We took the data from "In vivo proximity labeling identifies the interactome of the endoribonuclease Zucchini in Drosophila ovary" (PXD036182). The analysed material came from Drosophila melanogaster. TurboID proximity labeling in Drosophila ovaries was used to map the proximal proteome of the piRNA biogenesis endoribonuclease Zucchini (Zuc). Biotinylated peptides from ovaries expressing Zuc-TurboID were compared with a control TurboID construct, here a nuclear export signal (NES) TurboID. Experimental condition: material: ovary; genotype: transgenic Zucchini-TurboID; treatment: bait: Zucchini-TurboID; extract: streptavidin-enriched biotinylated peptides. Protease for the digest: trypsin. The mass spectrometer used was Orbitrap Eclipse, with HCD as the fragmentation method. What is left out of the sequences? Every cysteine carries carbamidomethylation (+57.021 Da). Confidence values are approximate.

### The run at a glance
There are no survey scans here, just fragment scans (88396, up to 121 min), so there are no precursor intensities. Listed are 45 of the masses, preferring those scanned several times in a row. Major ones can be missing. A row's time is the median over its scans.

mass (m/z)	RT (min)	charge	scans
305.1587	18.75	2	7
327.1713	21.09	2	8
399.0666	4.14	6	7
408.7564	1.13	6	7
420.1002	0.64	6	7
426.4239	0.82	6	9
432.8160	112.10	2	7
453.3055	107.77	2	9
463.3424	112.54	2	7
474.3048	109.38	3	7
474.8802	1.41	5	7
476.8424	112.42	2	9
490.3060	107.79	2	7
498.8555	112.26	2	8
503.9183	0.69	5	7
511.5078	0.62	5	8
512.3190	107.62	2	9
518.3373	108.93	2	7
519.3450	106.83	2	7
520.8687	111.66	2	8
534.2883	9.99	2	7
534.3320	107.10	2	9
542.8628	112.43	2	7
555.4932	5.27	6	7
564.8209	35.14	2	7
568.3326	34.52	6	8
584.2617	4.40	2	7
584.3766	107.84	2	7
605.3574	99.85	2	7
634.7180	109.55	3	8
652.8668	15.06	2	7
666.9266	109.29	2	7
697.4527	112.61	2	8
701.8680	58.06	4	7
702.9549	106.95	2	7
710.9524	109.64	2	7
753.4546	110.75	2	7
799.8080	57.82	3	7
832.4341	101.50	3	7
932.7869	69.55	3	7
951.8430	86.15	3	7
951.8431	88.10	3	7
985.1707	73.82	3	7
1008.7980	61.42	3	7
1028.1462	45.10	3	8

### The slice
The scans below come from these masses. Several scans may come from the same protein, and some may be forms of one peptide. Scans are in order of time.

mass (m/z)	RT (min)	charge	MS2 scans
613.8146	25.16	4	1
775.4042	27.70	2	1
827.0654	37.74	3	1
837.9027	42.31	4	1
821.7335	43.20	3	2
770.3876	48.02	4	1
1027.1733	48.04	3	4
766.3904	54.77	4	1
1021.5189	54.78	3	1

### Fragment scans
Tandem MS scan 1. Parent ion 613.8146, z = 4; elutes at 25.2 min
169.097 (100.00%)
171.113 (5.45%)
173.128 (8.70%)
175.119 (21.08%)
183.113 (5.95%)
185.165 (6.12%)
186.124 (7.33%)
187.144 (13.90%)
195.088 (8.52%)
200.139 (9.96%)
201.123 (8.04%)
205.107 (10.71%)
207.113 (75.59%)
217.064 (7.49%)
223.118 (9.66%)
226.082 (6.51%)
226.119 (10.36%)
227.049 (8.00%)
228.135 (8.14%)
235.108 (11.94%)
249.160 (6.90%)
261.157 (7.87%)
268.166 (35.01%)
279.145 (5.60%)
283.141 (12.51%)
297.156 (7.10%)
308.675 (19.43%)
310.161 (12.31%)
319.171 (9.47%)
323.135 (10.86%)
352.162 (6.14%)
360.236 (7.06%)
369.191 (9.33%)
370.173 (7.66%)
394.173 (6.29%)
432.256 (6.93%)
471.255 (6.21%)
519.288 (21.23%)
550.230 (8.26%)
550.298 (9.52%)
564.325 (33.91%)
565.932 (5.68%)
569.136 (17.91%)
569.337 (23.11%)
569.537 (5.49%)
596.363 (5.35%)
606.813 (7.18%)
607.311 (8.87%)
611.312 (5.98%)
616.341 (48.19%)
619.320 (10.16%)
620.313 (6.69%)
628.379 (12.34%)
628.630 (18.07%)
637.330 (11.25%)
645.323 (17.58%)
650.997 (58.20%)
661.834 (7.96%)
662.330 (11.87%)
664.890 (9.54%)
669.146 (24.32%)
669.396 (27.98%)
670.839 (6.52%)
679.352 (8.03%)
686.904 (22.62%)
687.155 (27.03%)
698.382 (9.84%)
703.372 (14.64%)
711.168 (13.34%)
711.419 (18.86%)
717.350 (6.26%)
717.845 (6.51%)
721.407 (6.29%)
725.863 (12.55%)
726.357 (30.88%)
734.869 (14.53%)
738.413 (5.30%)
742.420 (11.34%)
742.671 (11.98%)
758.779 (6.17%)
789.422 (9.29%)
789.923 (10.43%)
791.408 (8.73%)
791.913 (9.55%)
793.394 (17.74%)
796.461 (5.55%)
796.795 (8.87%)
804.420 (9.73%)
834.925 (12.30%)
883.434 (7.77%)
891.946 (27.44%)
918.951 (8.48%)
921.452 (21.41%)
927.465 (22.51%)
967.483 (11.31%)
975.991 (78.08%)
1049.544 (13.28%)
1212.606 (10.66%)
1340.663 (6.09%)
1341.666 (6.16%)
What each peak is:
y1+	175.12
a2+	207.11
b2+	235.11
int(PAV)	268.17
int(PAN)	283.14
y3+	360.24
int(PANS)	370.17
int(PAVPAN)	550.30
y5+	564.33
y10++	606.81
y10++ M+1	607.31
int(PANSLQ)	611.31
y17+++	651.00
y11-H2O++	661.83
y6-NH3+	662.33
y11++	670.84
y6+	679.35
y12-H2O++	725.86
y12-NH3++	726.36
y12++	734.87
y13++	791.41
y13++ M+1	791.91
y7+	793.39
y14++	834.93
y15-NH3++	883.43
y15++	891.95
y16-NH3++	918.95
y8+	921.45
y16++	927.47
b10-NH3+	967.48
y17++	975.99
y9+	1049.54
y10+	1212.61
y11+	1340.66
y11+ M+1	1341.67
What it could be:
1) SFPAVPANSLQQYKQNDGFGKR [99%]

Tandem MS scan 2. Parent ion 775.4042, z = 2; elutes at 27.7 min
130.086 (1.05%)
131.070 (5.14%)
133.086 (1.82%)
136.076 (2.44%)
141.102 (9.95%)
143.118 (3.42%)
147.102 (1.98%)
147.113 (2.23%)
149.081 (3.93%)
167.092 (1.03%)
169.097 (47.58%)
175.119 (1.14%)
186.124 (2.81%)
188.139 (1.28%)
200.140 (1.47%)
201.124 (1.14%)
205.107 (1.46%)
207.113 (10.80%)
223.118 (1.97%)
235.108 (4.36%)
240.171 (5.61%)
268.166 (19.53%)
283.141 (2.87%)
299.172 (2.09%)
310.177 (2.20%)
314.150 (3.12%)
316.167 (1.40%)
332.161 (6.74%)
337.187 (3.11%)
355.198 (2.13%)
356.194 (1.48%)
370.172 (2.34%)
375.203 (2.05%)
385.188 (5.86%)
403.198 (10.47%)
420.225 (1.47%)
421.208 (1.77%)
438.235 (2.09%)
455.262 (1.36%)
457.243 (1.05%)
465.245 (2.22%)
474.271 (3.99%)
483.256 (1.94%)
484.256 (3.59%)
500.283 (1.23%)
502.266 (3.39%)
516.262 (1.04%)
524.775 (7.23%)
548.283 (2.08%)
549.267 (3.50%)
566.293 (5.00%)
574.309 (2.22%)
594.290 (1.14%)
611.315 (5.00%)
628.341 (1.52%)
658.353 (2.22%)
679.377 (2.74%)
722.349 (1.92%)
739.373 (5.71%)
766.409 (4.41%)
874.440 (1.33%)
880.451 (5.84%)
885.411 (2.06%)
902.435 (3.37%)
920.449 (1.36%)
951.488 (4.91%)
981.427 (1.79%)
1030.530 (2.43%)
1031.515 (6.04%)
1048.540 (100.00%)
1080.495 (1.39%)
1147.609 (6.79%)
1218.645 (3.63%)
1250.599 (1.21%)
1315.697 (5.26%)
Against scan 1, this peptide measures about 902.44 Da lighter. The peaks in common include scan 1's b2+. Moved by the same mass, divided by the ion's charge: scan 1's y9+ to 147.11 (y1+ here), y10+ to 310.18 (y2+ here), y11+ to 438.24 (y3+ here), y17++ to 524.78 (y9++ here).
What each peak is:
y1-NH3+	130.09
imm. Y	136.08
int(PA-CO)	141.10
y1+	147.11
int(PA)	169.10
int(SL)	201.12
a2+	207.11
b2+	235.11
int(PAV)	268.17
int(PAN)	283.14
y2+	310.18
b3-H2O+	314.15
int(FPA)	316.17
b3+	332.16
int(PANS)	370.17
a4+	375.20
b4-H2O+	385.19
b4+	403.20
y3-H2O+	420.23
y3-NH3+	421.21
y3+	438.24
int(SLQQ)	457.24
a5+	474.27
int(PANSL)	483.26
b5-H2O+	484.26
b5+	502.27
y9-NH3++	516.26
y9++	524.78
y4-H2O+	548.28
y4-NH3+	549.27
y4+	566.29
y10++	574.31
int(PANSLQ)	611.32
y12++	658.35
y5+	679.38
y6+	766.41
y7+	880.45
y8+	951.49
y9-H2O+	1030.53
y9-NH3+	1031.52
y9+	1048.54
y10+	1147.61
y11+	1218.65
y12+	1315.70
What it could be:
1) SFPAVPANSLQQYK [99%]

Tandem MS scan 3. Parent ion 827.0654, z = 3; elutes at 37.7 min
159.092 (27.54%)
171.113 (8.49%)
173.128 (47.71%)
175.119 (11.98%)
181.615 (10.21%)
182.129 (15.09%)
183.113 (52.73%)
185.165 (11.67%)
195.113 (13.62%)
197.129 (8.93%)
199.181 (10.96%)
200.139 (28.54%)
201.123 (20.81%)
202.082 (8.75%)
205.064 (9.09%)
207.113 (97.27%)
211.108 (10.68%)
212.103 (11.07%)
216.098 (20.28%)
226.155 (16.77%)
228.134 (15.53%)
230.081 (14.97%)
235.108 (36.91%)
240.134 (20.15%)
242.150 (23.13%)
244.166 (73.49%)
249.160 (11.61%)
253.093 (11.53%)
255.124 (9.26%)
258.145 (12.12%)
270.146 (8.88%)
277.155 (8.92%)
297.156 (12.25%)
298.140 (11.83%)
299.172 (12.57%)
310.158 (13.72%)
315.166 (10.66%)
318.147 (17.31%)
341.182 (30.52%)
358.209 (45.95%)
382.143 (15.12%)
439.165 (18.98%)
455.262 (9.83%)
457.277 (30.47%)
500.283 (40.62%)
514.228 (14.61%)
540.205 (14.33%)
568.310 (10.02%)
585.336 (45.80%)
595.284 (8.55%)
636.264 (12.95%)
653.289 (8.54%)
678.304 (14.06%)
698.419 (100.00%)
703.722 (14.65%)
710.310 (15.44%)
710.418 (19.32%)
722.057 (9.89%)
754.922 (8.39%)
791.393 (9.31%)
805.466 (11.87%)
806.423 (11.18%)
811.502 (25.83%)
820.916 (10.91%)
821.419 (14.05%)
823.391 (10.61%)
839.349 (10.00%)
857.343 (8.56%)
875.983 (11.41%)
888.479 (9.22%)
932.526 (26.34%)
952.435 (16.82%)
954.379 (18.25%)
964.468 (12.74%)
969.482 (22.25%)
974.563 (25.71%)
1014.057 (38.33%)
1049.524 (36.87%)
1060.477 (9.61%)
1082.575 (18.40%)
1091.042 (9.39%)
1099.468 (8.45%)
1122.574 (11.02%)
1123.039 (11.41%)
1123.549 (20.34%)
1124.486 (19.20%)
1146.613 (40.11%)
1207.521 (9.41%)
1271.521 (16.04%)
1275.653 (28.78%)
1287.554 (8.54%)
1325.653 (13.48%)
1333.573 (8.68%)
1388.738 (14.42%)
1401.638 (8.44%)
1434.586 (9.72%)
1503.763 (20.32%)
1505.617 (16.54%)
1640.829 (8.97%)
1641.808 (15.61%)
What each peak is:
int(GI)	171.11
int(QV-CO)	200.14
int(M(+15.99)G)	205.06
a2+	207.11
int(NP)	212.10
y2-H2O+	226.16
int(QV)	228.13
b2+	235.11
int(LQ)	242.15
y2+	244.17
int(YI-CO)	249.16
int(HD)	253.09
int(YI)	277.16
b3-CH4SO+	318.15
y3-NH3+	341.18
y3+	358.21
b3+	382.14
b4+	439.17
int(LQVN)	455.26
y4+	457.28
y5-NH3+	568.31
y5+	585.34
y6+	698.42
y7+	811.50
y14++	820.92
y14++ M+1	821.42
b8+	839.35
y17++	964.47
y8+	974.56
y19++	1049.52
y20-CH4SO++	1091.04
y20++	1123.04
y20++ M+1	1123.55
y10+	1146.61
y11+	1275.65
b12+	1333.57
y12+	1388.74
y13+	1503.76
b14+	1505.62
y14+	1640.83
What it could be:
1) AYM(+15.99)GIDTAHDLEGDYILQVNPK [99%]

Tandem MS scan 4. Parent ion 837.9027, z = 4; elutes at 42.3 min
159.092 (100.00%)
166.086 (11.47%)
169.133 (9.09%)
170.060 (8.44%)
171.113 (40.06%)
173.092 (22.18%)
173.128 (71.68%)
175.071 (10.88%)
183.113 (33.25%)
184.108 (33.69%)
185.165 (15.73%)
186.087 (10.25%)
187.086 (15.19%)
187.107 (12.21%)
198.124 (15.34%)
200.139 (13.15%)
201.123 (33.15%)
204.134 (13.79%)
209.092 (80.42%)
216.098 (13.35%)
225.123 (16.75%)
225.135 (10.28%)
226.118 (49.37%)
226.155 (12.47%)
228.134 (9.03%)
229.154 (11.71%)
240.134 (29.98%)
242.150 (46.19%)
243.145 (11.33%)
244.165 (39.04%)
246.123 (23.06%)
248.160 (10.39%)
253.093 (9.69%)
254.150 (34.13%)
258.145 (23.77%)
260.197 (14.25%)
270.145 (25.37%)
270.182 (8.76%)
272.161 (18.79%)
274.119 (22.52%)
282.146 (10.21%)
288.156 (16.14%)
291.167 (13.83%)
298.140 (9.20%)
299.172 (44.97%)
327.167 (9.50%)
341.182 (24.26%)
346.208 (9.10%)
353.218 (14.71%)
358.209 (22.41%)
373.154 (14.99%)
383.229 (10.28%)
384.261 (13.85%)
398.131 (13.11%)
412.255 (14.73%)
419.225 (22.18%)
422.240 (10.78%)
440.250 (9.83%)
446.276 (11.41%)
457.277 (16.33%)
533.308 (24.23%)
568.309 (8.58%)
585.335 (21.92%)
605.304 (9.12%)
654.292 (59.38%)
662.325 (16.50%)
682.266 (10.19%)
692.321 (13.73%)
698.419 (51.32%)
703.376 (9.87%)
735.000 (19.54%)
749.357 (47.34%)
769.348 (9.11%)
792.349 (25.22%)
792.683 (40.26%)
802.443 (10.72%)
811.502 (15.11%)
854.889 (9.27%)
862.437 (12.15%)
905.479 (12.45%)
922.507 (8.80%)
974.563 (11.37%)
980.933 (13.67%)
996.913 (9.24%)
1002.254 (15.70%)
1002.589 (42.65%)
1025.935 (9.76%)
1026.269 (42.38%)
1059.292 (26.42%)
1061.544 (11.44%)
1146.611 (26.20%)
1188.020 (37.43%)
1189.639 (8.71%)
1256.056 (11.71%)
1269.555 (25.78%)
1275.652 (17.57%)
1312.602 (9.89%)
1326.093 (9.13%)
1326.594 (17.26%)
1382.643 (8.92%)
Relative to scan 3, the neutral mass is about 869.41 Da heavier. Recurring here: that scan's y3+, y4+, y5+, y6+, y7+, y8+, y10+ and y11+.
What each peak is:
y2-H2O+	226.16
y2+	244.17
y3-NH3+	341.18
y3+	358.21
b4+	398.13
y4-NH3+	440.25
y4+	457.28
y5-NH3+	568.31
y5+	585.34
b18+++	654.29
y6+	698.42
b20+++	735.00
b22+++	792.35
b22+++ M+1	792.68
y7+	811.50
b16++	854.89
y8+	974.56
b18++	980.93
y10+	1146.61
b22++	1188.02
b23++	1269.56
y11+	1275.65
b24++	1326.09
b24++ M+1	1326.59
b25++	1382.64
What it could be:
1) (-17.03)-QNDGFGKRAYMGIDTAHDLEGDYILQVNPK [90%]

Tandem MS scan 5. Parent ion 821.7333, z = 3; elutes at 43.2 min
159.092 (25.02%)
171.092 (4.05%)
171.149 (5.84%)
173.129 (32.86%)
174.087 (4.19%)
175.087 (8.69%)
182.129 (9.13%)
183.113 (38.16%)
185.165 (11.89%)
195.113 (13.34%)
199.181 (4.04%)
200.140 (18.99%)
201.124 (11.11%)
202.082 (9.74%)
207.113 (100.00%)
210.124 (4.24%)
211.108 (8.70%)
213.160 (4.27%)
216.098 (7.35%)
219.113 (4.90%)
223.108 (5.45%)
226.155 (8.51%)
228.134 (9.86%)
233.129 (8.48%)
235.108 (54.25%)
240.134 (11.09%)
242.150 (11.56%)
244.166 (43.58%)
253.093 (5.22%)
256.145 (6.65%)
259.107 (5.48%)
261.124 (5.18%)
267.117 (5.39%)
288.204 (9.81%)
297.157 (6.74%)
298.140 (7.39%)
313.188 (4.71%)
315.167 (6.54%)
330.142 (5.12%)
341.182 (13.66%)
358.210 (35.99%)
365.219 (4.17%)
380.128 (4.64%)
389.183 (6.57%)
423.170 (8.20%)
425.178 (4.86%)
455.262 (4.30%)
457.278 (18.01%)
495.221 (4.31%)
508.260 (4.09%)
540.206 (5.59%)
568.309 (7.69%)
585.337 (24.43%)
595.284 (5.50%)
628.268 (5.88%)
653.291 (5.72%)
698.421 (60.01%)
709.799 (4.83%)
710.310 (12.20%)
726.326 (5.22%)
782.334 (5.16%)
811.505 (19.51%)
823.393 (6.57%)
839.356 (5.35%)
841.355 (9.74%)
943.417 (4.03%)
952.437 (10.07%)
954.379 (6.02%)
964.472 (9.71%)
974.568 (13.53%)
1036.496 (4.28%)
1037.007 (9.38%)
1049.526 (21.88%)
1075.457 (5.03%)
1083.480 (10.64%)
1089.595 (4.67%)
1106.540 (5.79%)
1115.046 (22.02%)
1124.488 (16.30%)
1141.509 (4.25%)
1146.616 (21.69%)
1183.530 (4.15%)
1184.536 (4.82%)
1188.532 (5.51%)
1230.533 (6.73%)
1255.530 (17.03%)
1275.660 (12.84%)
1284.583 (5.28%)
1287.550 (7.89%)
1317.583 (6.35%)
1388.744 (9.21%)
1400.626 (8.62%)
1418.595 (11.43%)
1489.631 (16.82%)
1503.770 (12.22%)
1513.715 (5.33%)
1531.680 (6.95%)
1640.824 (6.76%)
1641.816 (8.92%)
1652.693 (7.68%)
Against scan 3, the neutral mass is about 16.00 Da lighter. The peaks in common include that scan's y8+, y10+, y11+, y12+, y13+, y14+, y17++ and y19++. Shifted by that mass, divided by the ion's charge: scan 3's b4+ to 423.17, b12+ to 1317.58, b14+ to 1489.63, y20++ to 1115.05.
What each peak is:
int(QV-CO)	200.14
a2+	207.11
y2-H2O+	226.16
int(QV)	228.13
b2+	235.11
int(LQ)	242.15
y2+	244.17
int(HD)	253.09
y3-NH3+	341.18
y3+	358.21
b4+	423.17
int(DTAH)	425.18
int(LQVN)	455.26
y4+	457.28
int(HDLE)	495.22
y5-NH3+	568.31
y5+	585.34
y6+	698.42
y7+	811.51
y17++	964.47
y8+	974.57
y19++	1049.53
b10+	1075.46
y9+	1089.60
y20-NH3++	1106.54
y20++	1115.05
y10+	1146.62
b11+	1188.53
y11+	1275.66
b12+	1317.58
y12+	1388.74
b14+	1489.63
y13+	1503.77
y14+	1640.82
y14+ M+1	1641.82
b15+	1652.69
What it could be:
1) AYMGIDTAHDLEGDYILQVNPK [99%]

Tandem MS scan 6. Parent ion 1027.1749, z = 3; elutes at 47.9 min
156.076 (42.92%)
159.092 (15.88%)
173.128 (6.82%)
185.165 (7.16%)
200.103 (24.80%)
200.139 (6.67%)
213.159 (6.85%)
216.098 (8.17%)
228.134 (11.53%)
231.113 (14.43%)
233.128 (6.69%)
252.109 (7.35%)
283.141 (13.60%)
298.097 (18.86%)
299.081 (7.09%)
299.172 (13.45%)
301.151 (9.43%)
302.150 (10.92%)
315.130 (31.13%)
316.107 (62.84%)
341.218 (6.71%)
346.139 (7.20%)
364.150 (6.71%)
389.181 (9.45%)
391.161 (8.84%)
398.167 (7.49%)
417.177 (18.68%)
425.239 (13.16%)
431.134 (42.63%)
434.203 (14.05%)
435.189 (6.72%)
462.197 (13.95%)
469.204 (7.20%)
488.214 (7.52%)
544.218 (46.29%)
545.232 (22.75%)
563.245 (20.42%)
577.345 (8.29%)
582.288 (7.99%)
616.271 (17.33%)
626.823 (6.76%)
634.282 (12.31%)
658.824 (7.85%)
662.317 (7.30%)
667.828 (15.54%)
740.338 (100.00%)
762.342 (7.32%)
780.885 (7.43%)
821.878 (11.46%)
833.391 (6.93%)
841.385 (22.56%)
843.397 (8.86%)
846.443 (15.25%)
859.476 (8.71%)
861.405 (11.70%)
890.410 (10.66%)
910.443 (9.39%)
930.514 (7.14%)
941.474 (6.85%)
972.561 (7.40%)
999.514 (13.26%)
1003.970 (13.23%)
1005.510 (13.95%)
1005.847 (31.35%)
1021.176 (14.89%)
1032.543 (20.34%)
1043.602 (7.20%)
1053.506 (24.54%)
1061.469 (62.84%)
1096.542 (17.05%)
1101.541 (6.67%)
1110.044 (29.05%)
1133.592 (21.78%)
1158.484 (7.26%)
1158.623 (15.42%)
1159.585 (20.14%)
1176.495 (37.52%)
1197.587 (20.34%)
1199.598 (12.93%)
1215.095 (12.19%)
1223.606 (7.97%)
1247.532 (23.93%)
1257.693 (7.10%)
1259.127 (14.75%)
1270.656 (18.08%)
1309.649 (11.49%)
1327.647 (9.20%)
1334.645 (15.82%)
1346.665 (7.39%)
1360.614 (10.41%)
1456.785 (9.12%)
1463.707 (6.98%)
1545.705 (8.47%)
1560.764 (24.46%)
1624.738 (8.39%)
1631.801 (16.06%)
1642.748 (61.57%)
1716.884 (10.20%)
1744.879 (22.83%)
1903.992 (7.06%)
What each peak is:
b2+	216.10
y12-H2O++	658.82
y12++	667.83
b15++	780.89
y8-CH4SO+	846.44
y8+	910.44
b18++	941.47
b10+	999.51
prec-CH4SO+++	1005.51
prec-CH4SO+++ M+1	1005.85
prec-NH3+++	1021.18
y10-CH4SO+	1032.54
y10+	1096.54
y11-CH4SO+	1133.59
y11+	1197.59
b12+	1199.60
y12-CH4SO+	1270.66
y12+	1334.65
b13+	1346.67
b15+	1560.76
b16+	1631.80
a17+	1716.88
b17+	1744.88
What it could be:
1) NTLTGLARGDAEFVDAIHTSVYGM(+15.99)GTPIR as its M+1 isotope [90%]

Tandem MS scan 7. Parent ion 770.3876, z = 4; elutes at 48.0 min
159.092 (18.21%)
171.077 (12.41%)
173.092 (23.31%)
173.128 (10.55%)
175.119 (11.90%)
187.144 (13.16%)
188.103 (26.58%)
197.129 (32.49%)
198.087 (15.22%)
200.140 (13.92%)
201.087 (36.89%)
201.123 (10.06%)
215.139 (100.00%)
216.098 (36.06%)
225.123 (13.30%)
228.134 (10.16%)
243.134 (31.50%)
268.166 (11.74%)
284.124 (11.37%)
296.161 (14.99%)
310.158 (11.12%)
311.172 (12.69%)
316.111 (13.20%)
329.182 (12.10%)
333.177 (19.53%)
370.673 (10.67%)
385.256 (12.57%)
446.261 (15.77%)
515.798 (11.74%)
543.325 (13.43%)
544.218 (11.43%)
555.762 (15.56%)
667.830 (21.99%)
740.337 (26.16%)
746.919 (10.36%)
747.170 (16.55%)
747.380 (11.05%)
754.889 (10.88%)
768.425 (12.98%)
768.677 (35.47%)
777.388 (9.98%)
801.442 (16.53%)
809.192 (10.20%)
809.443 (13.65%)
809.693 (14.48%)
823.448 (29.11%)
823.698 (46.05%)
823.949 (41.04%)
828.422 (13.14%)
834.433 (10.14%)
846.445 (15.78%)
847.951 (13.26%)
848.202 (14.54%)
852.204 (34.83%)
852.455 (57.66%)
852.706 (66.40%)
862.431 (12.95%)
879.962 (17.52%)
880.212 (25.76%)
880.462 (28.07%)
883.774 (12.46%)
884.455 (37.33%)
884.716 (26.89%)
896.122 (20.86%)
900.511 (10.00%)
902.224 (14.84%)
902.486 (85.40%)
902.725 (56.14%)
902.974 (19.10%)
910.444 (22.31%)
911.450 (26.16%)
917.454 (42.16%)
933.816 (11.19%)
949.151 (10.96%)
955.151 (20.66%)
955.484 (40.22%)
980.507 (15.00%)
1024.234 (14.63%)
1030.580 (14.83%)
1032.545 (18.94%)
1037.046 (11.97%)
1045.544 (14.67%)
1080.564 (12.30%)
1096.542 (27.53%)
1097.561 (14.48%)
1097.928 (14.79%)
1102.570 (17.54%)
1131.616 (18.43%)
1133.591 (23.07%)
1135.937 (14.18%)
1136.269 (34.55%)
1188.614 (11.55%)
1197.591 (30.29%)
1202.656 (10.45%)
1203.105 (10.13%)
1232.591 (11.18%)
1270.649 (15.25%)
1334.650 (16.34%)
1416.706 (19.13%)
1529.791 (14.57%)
What each peak is:
y1+	175.12
a2+	188.10
b2-H2O+	198.09
b2+	216.10
b3-H2O+	311.17
b3+	329.18
y3+	385.26
y5+	543.33
y12++	667.83
y7+	747.38
y8-CH4SO+	846.45
y25+++	883.77
y8+	910.44
y26+++	917.45
y27+++	955.15
y27+++ M+1	955.48
y10-CH4SO+	1032.55
y10+	1096.54
y11-CH4SO+	1133.59
y11+	1197.59
y12-CH4SO+	1270.65
y12+	1334.65
What it could be:
1) NTLTGLARGDAEFVDAIHTSVYGM(+15.99)GTPIR [90%]

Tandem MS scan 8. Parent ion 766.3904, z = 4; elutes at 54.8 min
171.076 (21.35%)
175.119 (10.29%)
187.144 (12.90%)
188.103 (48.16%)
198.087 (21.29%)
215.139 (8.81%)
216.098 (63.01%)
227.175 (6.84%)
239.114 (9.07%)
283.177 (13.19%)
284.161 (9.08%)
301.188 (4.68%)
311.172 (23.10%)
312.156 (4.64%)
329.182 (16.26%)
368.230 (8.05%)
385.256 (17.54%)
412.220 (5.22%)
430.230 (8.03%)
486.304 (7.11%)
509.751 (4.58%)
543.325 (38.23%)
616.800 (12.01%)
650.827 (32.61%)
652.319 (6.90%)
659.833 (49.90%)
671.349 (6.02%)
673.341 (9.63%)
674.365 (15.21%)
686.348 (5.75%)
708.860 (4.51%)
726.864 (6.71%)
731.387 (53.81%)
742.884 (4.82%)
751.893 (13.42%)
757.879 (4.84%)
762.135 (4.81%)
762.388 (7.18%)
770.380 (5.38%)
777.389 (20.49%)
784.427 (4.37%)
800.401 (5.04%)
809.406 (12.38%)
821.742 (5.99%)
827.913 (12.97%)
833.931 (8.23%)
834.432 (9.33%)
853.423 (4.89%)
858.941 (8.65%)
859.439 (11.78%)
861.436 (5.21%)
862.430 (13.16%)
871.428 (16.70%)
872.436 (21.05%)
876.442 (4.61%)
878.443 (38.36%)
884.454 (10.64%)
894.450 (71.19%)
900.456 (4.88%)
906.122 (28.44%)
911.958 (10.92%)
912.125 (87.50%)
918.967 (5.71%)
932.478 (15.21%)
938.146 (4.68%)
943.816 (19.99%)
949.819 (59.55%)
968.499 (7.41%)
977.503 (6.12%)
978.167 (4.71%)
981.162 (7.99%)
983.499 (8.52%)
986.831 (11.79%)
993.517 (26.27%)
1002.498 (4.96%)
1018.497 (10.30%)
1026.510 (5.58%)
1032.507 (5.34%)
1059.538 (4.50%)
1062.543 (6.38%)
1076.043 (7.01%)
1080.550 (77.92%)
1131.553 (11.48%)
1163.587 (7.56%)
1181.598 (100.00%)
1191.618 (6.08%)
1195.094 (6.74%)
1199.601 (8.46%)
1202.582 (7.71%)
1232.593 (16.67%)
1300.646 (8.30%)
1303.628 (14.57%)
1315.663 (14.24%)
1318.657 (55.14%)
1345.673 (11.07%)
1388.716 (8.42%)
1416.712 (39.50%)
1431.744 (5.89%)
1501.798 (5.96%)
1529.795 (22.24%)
Against scan 7, the neutral mass is about 15.99 Da lighter. Recurring here: scan 7's b2+, b3+, y1+, y3+ and y5+. Moved by the same mass: scan 7's y7+ to 731.39, y8+ to 894.45, y10+ to 1080.55, y11+ to 1181.60, y12+ to 1318.66.
What each peak is:
y1+	175.12
int(TL-CO)	187.14
a2+	188.10
b2-H2O+	198.09
int(TL)	215.14
b2+	216.10
int(HT)	239.11
a3+	301.19
b3-H2O+	311.17
b3-NH3+	312.16
b3+	329.18
y3-NH3+	368.23
y3+	385.26
b4-H2O+	412.22
b4+	430.23
y4+	486.30
y5+	543.33
y12-H2O++	650.83
y12++	659.83
y6+	674.37
y7+	731.39
y14-H2O++	742.88
y14++	751.89
prec-NH3++++	762.14
prec-NH3++++ M+1	762.39
y15-H2O++	800.40
y15++	809.41
y23+++	821.74
y16++	858.94
y24+++	859.44
y8-H2O+	876.44
y25+++	878.44
y8+	894.45
y26+++	912.13
y17++	932.48
y27+++	949.82
y28+++	983.50
y9+	993.52
b20-H2O++	1026.51
y19++	1032.51
y10-H2O+	1062.54
b21-H2O++	1076.04
y10+	1080.55
y11-H2O+	1163.59
y11+	1181.60
b23++	1195.09
b12+	1199.60
y12-H2O+	1300.65
y12+	1318.66
y13+	1431.74
What it could be:
1) NTLTGLARGDAEFVDAIHTSVYGMGTPIR [99%]

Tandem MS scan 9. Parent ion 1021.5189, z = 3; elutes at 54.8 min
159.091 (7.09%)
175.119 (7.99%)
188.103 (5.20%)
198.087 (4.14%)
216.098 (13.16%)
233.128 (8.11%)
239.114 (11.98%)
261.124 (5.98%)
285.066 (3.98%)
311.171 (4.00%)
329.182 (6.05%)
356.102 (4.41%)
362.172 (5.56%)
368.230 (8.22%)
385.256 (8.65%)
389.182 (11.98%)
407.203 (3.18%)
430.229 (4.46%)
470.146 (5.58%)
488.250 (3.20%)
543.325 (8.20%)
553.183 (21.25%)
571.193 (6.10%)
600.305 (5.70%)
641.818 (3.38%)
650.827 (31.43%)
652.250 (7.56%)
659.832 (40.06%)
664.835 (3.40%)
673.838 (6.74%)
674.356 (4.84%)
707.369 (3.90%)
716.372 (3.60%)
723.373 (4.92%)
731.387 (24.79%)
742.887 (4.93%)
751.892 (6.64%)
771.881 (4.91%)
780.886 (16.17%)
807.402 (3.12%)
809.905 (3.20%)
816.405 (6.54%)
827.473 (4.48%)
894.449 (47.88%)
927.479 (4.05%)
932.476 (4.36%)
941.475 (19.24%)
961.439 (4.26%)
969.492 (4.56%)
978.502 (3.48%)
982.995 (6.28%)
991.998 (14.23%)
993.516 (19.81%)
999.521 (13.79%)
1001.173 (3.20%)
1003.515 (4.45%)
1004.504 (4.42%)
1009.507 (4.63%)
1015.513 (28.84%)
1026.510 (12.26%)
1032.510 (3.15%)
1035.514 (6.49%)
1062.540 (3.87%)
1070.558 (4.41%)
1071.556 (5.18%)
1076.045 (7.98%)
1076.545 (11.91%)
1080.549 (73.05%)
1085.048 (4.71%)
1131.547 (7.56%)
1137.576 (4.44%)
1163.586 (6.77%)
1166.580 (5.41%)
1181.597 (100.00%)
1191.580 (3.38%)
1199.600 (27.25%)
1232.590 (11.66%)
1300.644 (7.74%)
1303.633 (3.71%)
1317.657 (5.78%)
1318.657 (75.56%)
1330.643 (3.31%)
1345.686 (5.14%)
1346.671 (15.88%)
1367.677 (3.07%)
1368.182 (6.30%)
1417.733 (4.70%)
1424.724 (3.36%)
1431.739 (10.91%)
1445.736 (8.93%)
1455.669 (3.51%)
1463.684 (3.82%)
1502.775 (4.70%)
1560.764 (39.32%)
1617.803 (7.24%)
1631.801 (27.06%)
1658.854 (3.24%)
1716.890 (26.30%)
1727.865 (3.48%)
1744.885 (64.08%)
The same neutral mass as scan 8, in a different charge state and at about the same time. The peaks in common include scan 8's y10+, y11+, y12+, y12++, y13+, y14++, y17++ and y19++.
What each peak is:
y1+	175.12
a2+	188.10
b2-H2O+	198.09
b2+	216.10
int(HT)	239.11
b3-H2O+	311.17
b3+	329.18
int(FVD)	362.17
y3-NH3+	368.23
y3+	385.26
b4+	430.23
y5+	543.33
b12++	600.31
y12-H2O++	650.83
y12++	659.83
b13-H2O++	664.84
b13++	673.84
y13-H2O++	707.37
y13++	716.37
b14++	723.37
y7+	731.39
y14-H2O++	742.89
y14++	751.89
b15-H2O++	771.88
b15++	780.89
b16-H2O++	807.40
b16++	816.41
b8+	827.47
y8+	894.45
y17++	932.48
b18++	941.48
b19-H2O++	983.00
b19++	992.00
y9+	993.52
b10+	999.52
prec-H2O+++	1015.51
b20-H2O++	1026.51
y19++	1032.51
b20++	1035.51
y10-H2O+	1062.54
b11+	1070.56
b11+ M+1	1071.56
b21-H2O++	1076.05
b21-NH3++	1076.55
y10+	1080.55
b21++	1085.05
y11-H2O+	1163.59
b22++	1166.58
y11+	1181.60
b12+	1199.60
y12-H2O+	1300.64
y12+	1318.66
b26-H2O++	1330.64
b13+	1346.67
y26++	1367.68
y26++ M+1	1368.18
a14+	1417.73
y13+	1431.74
b14+	1445.74
y14+	1502.78
b15+	1560.76
y15+	1617.80
b16+	1631.80
a17+	1716.89
b17-NH3+	1727.87
b17+	1744.89
What it could be:
1) NTLTGLARGDAEFVDAIHTSVYGMGTPIR [99%]

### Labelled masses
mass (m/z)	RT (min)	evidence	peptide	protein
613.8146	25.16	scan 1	SFPAVPANSLQQYKQNDGFGKR	Yp1
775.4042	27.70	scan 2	SFPAVPANSLQQYK	Yp1
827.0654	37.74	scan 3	AYM(+15.99)GIDTAHDLEGDYILQVNPK	Yp1
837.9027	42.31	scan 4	(-17.03)-QNDGFGKRAYMGIDTAHDLEGDYILQVNPK	Yp1
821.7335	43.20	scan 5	AYMGIDTAHDLEGDYILQVNPK	Yp1
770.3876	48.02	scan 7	NTLTGLARGDAEFVDAIHTSVYGM(+15.99)GTPIR	Yp1
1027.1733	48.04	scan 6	NTLTGLARGDAEFVDAIHTSVYGM(+15.99)GTPIR as its M+1 isotope	Yp1
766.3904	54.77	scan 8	NTLTGLARGDAEFVDAIHTSVYGMGTPIR	Yp1
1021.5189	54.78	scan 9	NTLTGLARGDAEFVDAIHTSVYGMGTPIR	Yp1

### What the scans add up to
- Scans 1, 2, 3, 4, 5, 6, 7, 8 and 9: 5 peptides of Vitellogenin-1 (Yp1, P02843). These scans cover residues 293-321 and 364-407 of its 439 residues.